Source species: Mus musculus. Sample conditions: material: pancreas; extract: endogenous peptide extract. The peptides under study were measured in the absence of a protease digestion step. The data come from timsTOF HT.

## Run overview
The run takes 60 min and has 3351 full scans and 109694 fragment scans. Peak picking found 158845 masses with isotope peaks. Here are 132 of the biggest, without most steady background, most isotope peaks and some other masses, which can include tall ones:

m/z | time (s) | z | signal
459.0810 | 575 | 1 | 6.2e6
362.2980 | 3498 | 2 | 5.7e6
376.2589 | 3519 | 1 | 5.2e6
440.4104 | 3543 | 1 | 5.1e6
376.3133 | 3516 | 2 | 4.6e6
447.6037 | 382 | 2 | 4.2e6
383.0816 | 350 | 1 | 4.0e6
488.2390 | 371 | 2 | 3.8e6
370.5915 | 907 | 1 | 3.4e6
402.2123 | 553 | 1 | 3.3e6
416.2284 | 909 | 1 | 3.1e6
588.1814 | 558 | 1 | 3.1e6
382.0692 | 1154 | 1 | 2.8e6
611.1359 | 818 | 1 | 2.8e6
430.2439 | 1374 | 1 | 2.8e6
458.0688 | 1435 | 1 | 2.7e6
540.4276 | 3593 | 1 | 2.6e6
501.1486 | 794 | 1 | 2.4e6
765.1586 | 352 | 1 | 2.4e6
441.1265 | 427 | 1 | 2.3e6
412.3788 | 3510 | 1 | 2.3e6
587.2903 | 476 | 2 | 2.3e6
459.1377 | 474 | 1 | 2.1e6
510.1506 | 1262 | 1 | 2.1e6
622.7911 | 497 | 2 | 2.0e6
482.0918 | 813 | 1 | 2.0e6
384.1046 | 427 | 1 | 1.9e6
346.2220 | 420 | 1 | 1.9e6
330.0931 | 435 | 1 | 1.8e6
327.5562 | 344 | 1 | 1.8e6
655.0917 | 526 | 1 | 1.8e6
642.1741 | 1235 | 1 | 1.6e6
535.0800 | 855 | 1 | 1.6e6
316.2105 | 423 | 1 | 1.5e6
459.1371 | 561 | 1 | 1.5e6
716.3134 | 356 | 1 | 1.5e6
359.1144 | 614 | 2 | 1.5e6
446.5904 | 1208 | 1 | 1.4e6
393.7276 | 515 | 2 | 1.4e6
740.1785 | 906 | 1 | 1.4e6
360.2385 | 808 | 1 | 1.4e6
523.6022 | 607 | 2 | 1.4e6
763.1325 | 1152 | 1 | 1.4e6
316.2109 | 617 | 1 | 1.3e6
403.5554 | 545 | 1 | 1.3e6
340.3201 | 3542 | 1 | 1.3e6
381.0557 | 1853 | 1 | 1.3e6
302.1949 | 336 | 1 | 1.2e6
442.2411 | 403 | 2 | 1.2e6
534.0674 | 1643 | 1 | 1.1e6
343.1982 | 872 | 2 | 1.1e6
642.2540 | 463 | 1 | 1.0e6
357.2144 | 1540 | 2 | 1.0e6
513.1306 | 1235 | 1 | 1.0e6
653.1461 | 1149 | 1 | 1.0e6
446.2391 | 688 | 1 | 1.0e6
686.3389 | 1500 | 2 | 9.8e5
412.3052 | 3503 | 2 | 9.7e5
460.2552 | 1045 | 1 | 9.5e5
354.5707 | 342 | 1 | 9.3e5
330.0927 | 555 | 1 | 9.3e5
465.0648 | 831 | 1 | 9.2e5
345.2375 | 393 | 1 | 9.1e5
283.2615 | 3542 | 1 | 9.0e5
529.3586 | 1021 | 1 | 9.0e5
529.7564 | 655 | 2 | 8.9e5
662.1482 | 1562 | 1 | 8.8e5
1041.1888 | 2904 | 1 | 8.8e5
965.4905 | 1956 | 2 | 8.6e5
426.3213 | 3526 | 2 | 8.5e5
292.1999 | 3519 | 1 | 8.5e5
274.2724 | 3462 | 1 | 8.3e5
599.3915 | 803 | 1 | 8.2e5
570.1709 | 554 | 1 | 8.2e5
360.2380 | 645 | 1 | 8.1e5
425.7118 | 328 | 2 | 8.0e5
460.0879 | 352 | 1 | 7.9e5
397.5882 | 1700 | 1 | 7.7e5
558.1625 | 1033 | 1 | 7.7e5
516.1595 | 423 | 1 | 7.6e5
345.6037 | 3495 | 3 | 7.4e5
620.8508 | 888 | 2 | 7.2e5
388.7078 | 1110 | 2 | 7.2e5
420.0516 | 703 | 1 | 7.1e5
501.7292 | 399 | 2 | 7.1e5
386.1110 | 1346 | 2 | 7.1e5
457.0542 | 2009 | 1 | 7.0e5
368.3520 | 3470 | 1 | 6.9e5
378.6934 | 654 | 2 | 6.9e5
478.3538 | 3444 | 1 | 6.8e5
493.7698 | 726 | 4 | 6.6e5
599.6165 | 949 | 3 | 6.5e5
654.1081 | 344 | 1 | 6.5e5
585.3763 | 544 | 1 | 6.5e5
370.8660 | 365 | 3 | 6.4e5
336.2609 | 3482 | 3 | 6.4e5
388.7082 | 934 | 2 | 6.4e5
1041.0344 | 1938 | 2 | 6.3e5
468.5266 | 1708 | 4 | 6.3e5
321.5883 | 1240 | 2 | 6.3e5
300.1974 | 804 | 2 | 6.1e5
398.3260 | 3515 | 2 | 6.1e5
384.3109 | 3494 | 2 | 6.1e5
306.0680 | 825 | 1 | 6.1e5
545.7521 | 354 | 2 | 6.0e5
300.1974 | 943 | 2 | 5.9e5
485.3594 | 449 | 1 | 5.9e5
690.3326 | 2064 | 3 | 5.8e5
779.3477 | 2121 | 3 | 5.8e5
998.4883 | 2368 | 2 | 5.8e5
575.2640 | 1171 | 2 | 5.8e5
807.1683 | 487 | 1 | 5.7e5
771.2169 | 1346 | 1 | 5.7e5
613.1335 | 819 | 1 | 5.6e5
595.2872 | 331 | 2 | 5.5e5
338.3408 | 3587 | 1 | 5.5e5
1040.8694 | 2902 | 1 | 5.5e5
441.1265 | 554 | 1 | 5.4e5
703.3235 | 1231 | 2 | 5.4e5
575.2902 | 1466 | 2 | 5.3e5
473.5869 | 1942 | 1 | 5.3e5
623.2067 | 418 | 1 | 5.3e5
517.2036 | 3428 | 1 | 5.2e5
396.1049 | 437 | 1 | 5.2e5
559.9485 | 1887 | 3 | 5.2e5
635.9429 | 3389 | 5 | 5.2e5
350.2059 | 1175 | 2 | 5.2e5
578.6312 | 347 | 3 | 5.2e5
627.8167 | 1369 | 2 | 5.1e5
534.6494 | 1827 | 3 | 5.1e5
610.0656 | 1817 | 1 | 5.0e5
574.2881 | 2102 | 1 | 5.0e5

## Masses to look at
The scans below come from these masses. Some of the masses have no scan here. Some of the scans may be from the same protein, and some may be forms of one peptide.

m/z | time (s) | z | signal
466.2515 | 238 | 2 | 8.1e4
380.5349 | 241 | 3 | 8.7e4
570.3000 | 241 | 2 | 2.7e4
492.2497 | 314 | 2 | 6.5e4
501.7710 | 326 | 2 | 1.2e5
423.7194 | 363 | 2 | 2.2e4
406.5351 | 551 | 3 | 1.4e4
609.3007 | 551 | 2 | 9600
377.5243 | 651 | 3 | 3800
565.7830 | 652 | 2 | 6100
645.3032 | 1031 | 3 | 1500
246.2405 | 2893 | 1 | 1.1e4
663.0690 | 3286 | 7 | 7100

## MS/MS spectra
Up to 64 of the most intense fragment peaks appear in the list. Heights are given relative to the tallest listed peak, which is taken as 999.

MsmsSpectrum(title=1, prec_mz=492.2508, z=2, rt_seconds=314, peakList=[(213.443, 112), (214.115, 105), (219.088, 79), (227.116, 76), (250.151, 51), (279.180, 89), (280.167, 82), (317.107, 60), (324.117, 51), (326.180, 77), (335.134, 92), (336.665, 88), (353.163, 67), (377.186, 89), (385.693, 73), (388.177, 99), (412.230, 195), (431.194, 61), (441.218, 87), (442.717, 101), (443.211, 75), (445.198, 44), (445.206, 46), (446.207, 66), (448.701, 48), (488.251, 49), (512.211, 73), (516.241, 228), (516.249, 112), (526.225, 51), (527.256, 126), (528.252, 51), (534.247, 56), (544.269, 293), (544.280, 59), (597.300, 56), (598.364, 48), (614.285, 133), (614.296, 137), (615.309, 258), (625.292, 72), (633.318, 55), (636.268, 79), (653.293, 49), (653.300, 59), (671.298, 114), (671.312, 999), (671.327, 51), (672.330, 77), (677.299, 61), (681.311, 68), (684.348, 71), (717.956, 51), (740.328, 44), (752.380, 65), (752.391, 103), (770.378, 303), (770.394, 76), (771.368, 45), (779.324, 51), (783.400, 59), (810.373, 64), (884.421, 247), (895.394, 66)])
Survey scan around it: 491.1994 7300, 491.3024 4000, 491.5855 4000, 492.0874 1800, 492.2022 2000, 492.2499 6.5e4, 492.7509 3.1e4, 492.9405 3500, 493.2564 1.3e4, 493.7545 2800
Candidate peptides: {"VNVGSDGKAH": "99%"}
Source protein: Pancreatic alpha-amylase 2a5 (Amy2a5, P00688)
Labelled peaks:
214.12 → b(2)
227.12 → y(2)
317.11 → int GSDG
377.19 → y(8)-NH3++
385.69 → y(8)++
412.23 → y(4)
442.72 → y(9)++
527.26 → y(5)
614.29 → y(6)
653.30 → y(7)-H2O
671.31 → y(7)
770.38 → y(8)
884.42 → y(9)

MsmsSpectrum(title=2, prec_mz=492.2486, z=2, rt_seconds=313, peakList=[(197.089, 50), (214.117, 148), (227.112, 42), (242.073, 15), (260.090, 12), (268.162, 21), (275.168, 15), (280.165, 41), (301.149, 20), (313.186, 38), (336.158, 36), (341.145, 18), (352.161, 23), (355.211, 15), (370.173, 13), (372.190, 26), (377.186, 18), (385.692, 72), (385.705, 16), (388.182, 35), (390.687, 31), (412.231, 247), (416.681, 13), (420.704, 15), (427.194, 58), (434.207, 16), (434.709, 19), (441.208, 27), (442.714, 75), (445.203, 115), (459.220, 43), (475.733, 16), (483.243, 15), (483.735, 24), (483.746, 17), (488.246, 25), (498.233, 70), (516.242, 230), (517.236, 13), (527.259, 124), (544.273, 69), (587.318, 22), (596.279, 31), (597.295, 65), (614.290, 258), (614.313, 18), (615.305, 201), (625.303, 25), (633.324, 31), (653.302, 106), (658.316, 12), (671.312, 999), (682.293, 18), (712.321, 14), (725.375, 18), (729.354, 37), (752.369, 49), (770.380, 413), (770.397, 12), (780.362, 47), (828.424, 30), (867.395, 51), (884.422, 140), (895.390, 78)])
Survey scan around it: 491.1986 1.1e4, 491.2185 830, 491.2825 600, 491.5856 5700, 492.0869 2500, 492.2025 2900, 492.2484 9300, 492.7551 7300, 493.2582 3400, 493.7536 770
The same precursor as scan 1 and at about the same time. The peaks in common include scan 1's y(4), y(5), y(6), y(7), y(8), y(8)++, y(9) and y(9)++.
Candidate peptides: {"VNVGSDGKAH": "99%"}
Source protein: Pancreatic alpha-amylase 2a5 (Amy2a5, P00688)
Labelled peaks:
197.09 → b(2)-NH3
214.12 → b(2)
227.11 → y(2)
260.09 → int GSD
301.15 → int DGK
313.19 → b(3)
336.16 → y(7)++
355.21 → y(3)
372.19 → int DGKA
377.19 → y(8)-NH3++
385.69 → y(8)++
388.18 → int SDGK
412.23 → y(4)
434.21 → y(9)-NH3++
442.71 → y(9)++
483.24 → parent-H2O++
483.74 → parent-NH3++
483.75 → parent-H2O++ isotope
527.26 → y(5)
596.28 → y(6)-H2O
614.29 → y(6)
653.30 → y(7)-H2O
671.31 → y(7)
752.37 → y(8)-H2O
770.38 → y(8)
828.42 → b(9)
867.40 → y(9)-NH3
884.42 → y(9)

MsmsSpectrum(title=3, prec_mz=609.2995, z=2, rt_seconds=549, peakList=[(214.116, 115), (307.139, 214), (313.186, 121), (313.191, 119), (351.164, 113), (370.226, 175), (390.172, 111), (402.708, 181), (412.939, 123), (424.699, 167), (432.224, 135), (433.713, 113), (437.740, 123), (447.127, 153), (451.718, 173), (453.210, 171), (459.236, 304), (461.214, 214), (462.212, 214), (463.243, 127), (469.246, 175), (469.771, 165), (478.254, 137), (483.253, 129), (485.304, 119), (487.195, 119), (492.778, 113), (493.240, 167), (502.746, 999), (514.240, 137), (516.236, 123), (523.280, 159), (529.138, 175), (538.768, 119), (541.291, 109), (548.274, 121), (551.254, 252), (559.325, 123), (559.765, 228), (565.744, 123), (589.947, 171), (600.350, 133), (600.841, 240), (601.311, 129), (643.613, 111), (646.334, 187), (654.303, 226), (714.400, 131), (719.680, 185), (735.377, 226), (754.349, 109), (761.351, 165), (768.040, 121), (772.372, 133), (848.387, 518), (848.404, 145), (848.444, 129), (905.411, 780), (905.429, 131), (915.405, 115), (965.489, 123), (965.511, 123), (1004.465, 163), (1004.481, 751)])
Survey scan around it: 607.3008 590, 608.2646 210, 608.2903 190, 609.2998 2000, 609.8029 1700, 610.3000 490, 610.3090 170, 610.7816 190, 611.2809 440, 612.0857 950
Compared with scan 1, this peptide measures about 234.10 Da heavier. Shared peaks include scan 1's b(2). Shifted by that mass: that scan's y(2) to 461.21 (y(4) here), y(4) to 646.33 (y(6) here), y(5) to 761.35 (y(7) here), y(6) to 848.39 (y(8) here), y(7) to 905.41 (y(9) here).
Candidate peptides: {"VNVGSDGKAHFS": "99%"}
Source protein: Pancreatic alpha-amylase 2a5 (Amy2a5, P00688)
Labelled peaks:
214.12 → b(2)
313.19 → b(3)
390.17 → y(3)
424.70 → y(8)++
453.21 → y(9)++
461.21 → y(4)
502.75 → y(10)++
548.27 → b(11)-NH3++
551.25 → y(11)-NH3++
559.77 → y(11)++
646.33 → y(6)
761.35 → y(7)
848.39 → y(8)
905.41 → y(9)
965.49 → b(10)
1004.48 → y(10)

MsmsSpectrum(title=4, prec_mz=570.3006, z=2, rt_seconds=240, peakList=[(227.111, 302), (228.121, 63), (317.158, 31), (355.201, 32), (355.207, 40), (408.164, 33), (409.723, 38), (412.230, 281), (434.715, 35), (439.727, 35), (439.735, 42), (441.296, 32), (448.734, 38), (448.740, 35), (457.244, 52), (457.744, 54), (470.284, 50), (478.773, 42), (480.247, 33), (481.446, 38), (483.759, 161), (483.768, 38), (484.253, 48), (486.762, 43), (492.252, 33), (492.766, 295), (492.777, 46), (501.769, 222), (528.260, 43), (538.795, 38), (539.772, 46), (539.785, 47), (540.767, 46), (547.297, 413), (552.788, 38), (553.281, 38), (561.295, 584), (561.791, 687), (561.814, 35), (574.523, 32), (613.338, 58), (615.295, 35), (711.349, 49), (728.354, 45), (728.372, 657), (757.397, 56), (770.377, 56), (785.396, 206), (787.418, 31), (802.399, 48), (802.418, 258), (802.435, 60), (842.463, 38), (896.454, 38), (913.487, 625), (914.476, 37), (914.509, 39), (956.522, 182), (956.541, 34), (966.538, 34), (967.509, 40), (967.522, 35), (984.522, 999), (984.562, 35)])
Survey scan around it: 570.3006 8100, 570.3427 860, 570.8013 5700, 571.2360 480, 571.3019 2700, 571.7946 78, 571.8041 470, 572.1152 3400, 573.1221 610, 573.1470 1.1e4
Relative to scan 1, the neutral mass is about 156.10 Da heavier. Shared peaks include scan 1's y(2), y(4) and y(8).
Candidate peptides: {"RVNVGSDGKAH": "99%"}
Source protein: Pancreatic alpha-amylase 2a5 (Amy2a5, P00688)
Labelled peaks:
227.11 → y(2)
355.21 → y(3)
412.23 → y(4)
448.73 → b(9)-NH3++
457.24 → b(9)++
457.74 → b(9)++ isotope
483.76 → b(10)-H2O++
484.25 → b(10)-NH3++
492.25 → y(10)++
492.77 → b(10)++
561.30 → parent-H2O++
561.79 → parent-NH3++
613.34 → b(6)
711.35 → b(7)-NH3
728.37 → b(7)
757.40 → a(8)
770.38 → y(8)
785.40 → b(8)
896.45 → b(9)-NH3
913.49 → b(9)
956.52 → a(10)
967.51 → b(10)-NH3
984.52 → b(10)

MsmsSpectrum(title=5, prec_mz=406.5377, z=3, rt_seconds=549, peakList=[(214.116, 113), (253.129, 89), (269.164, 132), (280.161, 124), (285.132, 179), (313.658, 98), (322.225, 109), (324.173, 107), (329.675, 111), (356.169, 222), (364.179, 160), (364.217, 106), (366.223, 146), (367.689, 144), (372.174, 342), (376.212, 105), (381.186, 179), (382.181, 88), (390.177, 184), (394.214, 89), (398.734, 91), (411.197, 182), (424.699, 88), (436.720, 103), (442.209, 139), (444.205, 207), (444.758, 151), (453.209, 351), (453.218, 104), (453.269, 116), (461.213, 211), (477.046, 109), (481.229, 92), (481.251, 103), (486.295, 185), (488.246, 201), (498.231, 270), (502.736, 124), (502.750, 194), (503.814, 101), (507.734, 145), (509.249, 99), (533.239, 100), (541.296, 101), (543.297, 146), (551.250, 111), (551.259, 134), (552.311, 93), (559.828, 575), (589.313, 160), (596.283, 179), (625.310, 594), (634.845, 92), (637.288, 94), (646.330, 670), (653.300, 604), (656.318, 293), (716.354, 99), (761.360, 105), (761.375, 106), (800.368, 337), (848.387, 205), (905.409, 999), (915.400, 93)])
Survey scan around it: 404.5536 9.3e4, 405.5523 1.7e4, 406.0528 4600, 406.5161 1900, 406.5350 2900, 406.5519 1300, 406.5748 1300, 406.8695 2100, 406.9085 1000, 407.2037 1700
Same neutral mass as scan 3, at another charge and at about the same time. The peaks in common include that scan's y(3), y(4), y(6), y(7), y(8), y(8)++, y(9) and y(9)++.
Candidate peptides: {"VNVGSDGKAHFS": "99%"}
Source protein: Pancreatic alpha-amylase 2a5 (Amy2a5, P00688)
Labelled peaks:
214.12 → b(2)
356.17 → int AHF
381.19 → y(7)++
390.18 → y(3)
424.70 → y(8)++
444.21 → y(9)-H2O++
453.21 → y(9)++
461.21 → y(4)
551.25 → y(11)-NH3++
589.31 → y(5)
646.33 → y(6)
761.36 → y(7)
848.39 → y(8)
905.41 → y(9)

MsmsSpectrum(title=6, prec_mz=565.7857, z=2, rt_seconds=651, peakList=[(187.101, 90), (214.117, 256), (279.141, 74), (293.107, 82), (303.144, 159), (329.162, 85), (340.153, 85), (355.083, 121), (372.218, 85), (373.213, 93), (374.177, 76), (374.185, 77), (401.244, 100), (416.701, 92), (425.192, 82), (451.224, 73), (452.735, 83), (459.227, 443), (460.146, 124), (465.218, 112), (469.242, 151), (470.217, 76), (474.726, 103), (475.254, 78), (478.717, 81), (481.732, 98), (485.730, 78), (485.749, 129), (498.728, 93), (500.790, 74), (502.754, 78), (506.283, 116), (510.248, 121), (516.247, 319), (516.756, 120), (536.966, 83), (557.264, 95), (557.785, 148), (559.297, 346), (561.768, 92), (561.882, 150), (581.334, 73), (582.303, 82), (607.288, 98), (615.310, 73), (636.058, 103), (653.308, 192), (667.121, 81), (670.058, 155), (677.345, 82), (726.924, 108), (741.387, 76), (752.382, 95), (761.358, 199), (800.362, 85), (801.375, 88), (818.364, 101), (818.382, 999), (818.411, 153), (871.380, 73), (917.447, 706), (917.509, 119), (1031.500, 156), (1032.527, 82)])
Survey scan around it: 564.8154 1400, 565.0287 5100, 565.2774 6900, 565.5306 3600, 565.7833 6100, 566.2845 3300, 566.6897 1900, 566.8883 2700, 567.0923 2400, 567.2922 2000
Relative to scan 3, the neutral mass is about 87.03 Da lighter. The peaks in common include scan 3's b(2). Moved by the same mass: scan 3's y(3) to 303.14 (y(2) here), y(4) to 374.19 (y(3) here), y(6) to 559.30 (y(5) here), y(8) to 761.36 (y(7) here), y(9) to 818.38 (y(8) here).
Candidate peptides: {"VNVGSDGKAHF": "99%"}
Source protein: Pancreatic alpha-amylase 2a5 (Amy2a5, P00688)
Labelled peaks:
214.12 → b(2)
303.14 → y(2)
374.19 → y(3)
459.23 → y(9)++
474.73 → b(10)-NH3++
516.25 → y(10)++
557.26 → parent-NH3++
559.30 → y(5)
761.36 → y(7)
800.36 → y(8)-H2O
818.38 → y(8)
917.45 → y(9)
1031.50 → y(10)

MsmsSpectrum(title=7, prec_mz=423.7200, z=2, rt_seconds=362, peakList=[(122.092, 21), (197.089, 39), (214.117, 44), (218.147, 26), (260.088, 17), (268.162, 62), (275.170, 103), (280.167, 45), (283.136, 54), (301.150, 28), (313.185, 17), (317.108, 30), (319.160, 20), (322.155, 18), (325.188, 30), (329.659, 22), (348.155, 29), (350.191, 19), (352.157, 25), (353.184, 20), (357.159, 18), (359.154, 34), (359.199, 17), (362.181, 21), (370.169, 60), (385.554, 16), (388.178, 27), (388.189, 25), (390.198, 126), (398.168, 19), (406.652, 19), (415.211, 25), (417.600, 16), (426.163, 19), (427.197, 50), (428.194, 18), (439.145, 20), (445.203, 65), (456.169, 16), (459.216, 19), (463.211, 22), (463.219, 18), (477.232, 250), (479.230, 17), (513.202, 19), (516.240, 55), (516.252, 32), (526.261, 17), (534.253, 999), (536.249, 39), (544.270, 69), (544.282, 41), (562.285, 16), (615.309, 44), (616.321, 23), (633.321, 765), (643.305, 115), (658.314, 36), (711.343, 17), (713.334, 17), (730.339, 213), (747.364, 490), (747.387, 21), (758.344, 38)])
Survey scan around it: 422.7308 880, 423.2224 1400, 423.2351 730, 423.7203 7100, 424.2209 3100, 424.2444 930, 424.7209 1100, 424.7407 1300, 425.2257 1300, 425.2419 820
Relative to scan 2, the neutral mass is about 137.06 Da lighter. Recurring here: scan 2's b(2) and b(3). Moved by the same mass: scan 2's y(3) to 218.15 (y(2) here), y(4) to 275.17 (y(3) here), y(5) to 390.20 (y(4) here), y(6) to 477.23 (y(5) here), y(7) to 534.25 (y(6) here).
Candidate peptides: {"VNVGSDGKA": "99%"}
Source protein: Pancreatic alpha-amylase 2a5 (Amy2a5, P00688)
Labelled peaks:
197.09 → b(2)-NH3
214.12 → b(2)
218.15 → y(2)
260.09 → int GSD
275.17 → y(3)
301.15 → int DGK
313.19 → b(3)
317.11 → int GSDG
353.18 → b(4)-NH3
359.15 → int VGSD
390.20 → y(4)
415.21 → parent-NH3++
459.22 → y(5)-H2O
477.23 → y(5)
516.24 → y(6)-H2O
534.25 → y(6)
615.31 → y(7)-H2O
633.32 → y(7)
730.34 → y(8)-NH3
747.36 → y(8)

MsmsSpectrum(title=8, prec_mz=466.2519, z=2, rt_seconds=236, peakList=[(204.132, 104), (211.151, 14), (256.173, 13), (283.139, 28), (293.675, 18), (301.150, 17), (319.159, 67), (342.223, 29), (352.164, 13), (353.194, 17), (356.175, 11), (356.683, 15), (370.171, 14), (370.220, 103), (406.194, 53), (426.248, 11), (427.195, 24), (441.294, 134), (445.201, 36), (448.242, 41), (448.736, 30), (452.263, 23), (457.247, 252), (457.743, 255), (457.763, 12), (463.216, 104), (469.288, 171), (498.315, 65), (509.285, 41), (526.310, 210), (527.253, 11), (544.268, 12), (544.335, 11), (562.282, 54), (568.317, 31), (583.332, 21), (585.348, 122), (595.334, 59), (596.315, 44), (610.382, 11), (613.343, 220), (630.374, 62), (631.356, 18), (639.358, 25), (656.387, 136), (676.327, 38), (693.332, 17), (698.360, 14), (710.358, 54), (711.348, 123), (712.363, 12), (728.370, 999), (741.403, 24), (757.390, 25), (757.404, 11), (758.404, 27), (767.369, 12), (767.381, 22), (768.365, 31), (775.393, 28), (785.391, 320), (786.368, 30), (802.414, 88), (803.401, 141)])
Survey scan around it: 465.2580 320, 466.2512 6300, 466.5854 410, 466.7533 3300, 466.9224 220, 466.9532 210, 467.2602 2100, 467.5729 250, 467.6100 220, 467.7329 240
Compared with scan 4, this peptide measures about 208.10 Da lighter. The peaks in common include that scan's b(6), b(7) and b(8). Moved by the same mass: that scan's y(4) to 204.13 (y(2) here), y(8) to 562.28 (y(6) here).
Candidate peptides: {"RVNVGSDGK": "99%"}
Source protein: Pancreatic alpha-amylase 2a5 (Amy2a5, P00688)
Labelled peaks:
204.13 → y(2)
301.15 → y(3)-H2O
319.16 → y(3)
342.22 → a(3)
353.19 → b(3)-NH3
356.18 → b(7)-NH3++
370.22 → b(3)
406.19 → y(4)
441.29 → a(4)
445.20 → y(5)-H2O
452.26 → b(4)-NH3
457.25 → parent-H2O++
457.74 → parent-NH3++
463.22 → y(5)
469.29 → b(4)
498.32 → a(5)
509.29 → b(5)-NH3
526.31 → b(5)
544.27 → y(6)-H2O
562.28 → y(6)
585.35 → a(6)
595.33 → b(6)-H2O
596.32 → b(6)-NH3
613.34 → b(6)
676.33 → y(7)
710.36 → b(7)-H2O
711.35 → b(7)-NH3
728.37 → b(7)
757.39 → y(8)-H2O
767.38 → b(8)-H2O
768.37 → b(8)-NH3
775.39 → y(8)
785.39 → b(8)

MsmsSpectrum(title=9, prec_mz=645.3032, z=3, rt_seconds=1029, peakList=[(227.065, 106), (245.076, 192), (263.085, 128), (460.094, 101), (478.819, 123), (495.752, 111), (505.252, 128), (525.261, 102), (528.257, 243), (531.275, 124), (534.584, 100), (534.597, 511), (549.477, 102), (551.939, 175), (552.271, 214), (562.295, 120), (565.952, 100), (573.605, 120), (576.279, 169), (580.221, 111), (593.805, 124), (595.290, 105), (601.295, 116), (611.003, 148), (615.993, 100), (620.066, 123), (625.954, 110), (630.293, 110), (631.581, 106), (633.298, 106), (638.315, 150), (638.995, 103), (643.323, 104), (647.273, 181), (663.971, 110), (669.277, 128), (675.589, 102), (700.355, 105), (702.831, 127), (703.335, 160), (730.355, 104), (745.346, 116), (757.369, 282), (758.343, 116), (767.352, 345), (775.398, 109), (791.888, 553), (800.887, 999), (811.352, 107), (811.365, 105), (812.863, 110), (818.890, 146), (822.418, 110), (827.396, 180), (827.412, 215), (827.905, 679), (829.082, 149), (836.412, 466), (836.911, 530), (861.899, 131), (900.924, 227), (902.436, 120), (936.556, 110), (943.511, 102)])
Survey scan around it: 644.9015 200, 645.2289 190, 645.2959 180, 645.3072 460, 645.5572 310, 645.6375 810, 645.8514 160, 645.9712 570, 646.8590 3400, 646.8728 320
Candidate peptides: {"VNVGSDGKAHFSISNSAED": "85%"}
Source protein: Pancreatic alpha-amylase 2a5 (Amy2a5, P00688)
Labelled peaks:
245.08 → y(2)-H2O
263.09 → y(2)
700.36 → b(14)++
757.37 → b(8)
791.89 → b(16)-H2O++
800.89 → b(16)++
811.37 → y(16)++
827.40 → b(17)-H2O++
827.91 → b(17)-NH3++
836.41 → b(17)++
836.91 → b(17)++ isotope
900.92 → b(18)++

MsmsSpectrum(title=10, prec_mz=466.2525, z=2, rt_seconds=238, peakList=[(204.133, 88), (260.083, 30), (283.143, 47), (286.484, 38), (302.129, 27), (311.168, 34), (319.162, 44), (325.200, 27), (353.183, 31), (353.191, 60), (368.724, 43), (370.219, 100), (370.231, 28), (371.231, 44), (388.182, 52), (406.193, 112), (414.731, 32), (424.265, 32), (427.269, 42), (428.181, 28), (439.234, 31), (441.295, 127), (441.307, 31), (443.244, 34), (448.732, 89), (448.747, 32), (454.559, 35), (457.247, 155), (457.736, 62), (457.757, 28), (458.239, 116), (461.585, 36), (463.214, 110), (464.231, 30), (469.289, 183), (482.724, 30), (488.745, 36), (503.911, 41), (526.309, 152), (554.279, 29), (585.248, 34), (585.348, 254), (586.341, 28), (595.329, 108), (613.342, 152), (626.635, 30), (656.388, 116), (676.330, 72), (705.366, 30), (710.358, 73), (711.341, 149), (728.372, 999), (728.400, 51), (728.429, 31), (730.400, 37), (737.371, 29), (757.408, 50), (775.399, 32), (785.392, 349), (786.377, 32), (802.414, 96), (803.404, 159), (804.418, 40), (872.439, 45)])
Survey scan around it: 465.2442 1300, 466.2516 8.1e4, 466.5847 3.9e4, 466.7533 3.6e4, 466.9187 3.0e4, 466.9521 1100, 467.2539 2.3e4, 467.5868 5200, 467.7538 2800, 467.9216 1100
The same precursor as scan 8 and at about the same time. The peaks in common include scan 8's b(7), b(8), y(2), y(3), y(4), y(5), y(7) and y(8).
Candidate peptides: {"RVNVGSDGK": "99%"}
Source protein: Pancreatic alpha-amylase 2a5 (Amy2a5, P00688)
Labelled peaks:
204.13 → y(2)
302.13 → y(3)-NH3
319.16 → y(3)
353.19 → b(3)-NH3
370.22 → b(3)
388.18 → y(4)-H2O
406.19 → y(4)
441.30 → a(4)
457.25 → parent-H2O++
457.74 → parent-NH3++
463.21 → y(5)
469.29 → b(4)
526.31 → b(5)
585.35 → a(6)
595.33 → b(6)-H2O
613.34 → b(6)
676.33 → y(7)
710.36 → b(7)-H2O
711.34 → b(7)-NH3
728.37 → b(7)
775.40 → y(8)
785.39 → b(8)

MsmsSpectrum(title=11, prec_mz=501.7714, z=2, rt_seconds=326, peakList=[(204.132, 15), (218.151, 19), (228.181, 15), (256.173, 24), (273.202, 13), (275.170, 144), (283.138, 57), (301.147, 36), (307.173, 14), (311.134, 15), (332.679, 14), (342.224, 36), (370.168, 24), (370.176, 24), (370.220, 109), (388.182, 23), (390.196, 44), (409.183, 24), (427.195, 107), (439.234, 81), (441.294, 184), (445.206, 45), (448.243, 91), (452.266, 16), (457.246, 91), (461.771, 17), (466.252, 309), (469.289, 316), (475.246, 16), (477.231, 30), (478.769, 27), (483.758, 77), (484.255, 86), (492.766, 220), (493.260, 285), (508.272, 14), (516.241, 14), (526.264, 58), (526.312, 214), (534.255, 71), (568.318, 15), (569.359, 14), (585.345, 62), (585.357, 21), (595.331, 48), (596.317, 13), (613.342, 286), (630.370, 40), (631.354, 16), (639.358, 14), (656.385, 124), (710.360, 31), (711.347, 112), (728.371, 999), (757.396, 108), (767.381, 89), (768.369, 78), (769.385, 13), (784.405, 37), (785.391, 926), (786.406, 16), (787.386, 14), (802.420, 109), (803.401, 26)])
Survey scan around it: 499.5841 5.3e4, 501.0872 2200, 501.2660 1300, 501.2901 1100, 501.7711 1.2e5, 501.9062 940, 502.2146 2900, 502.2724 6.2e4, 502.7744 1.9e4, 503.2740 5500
Against scan 10, the neutral mass is about 71.04 Da heavier. Shared peaks include scan 10's b(3), b(4), b(5), b(6), b(7) and b(8). Moved by the same mass: that scan's y(2) to 275.17 (y(3) here), y(3) to 390.20 (y(4) here), y(4) to 477.23 (y(5) here), y(5) to 534.26 (y(6) here).
Candidate peptides: {"RVNVGSDGKA": "99%"}
Source protein: Pancreatic alpha-amylase 2a5 (Amy2a5, P00688)
Labelled peaks:
218.15 → y(2)
228.18 → a(2)
256.17 → b(2)
275.17 → y(3)
307.17 → b(6)++
342.22 → a(3)
370.22 → b(3)
388.18 → int SDGK
390.20 → y(4)
441.29 → a(4)
448.24 → b(9)-H2O++
452.27 → b(4)-NH3
457.25 → b(9)++
469.29 → b(4)
477.23 → y(5)
492.77 → parent-H2O++
493.26 → parent-NH3++
516.24 → y(6)-H2O
526.31 → b(5)
534.26 → y(6)
585.35 → a(6)
595.33 → b(6)-H2O
596.32 → b(6)-NH3
613.34 → b(6)
710.36 → b(7)-H2O
711.35 → b(7)-NH3
728.37 → b(7)
757.40 → a(8)
767.38 → b(8)-H2O
768.37 → b(8)-NH3
785.39 → b(8)

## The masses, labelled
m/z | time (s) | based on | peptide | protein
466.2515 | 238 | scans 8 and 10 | RVNVGSDGK | Amy2a5
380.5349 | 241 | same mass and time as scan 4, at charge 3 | RVNVGSDGKAH | Amy2a5
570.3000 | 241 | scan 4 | RVNVGSDGKAH | Amy2a5
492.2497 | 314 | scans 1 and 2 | VNVGSDGKAH | Amy2a5
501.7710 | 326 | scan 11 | RVNVGSDGKA | Amy2a5
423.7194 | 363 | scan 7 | VNVGSDGKA | Amy2a5
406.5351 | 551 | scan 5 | VNVGSDGKAHFS | Amy2a5
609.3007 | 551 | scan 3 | VNVGSDGKAHFS | Amy2a5
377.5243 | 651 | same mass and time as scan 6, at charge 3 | VNVGSDGKAHF | Amy2a5
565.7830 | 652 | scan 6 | VNVGSDGKAHF | Amy2a5
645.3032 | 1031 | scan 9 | VNVGSDGKAHFSISNSAED | Amy2a5
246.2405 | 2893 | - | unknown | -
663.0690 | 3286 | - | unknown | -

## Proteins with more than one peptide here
- Scans 1, 2, 3, 4, 5, 6, 7, 8, 9, 10 and 11: 8 peptides of Pancreatic alpha-amylase 2a5 (Amy2a5, P00688). These scans cover residues 478-497 of its 508 residues.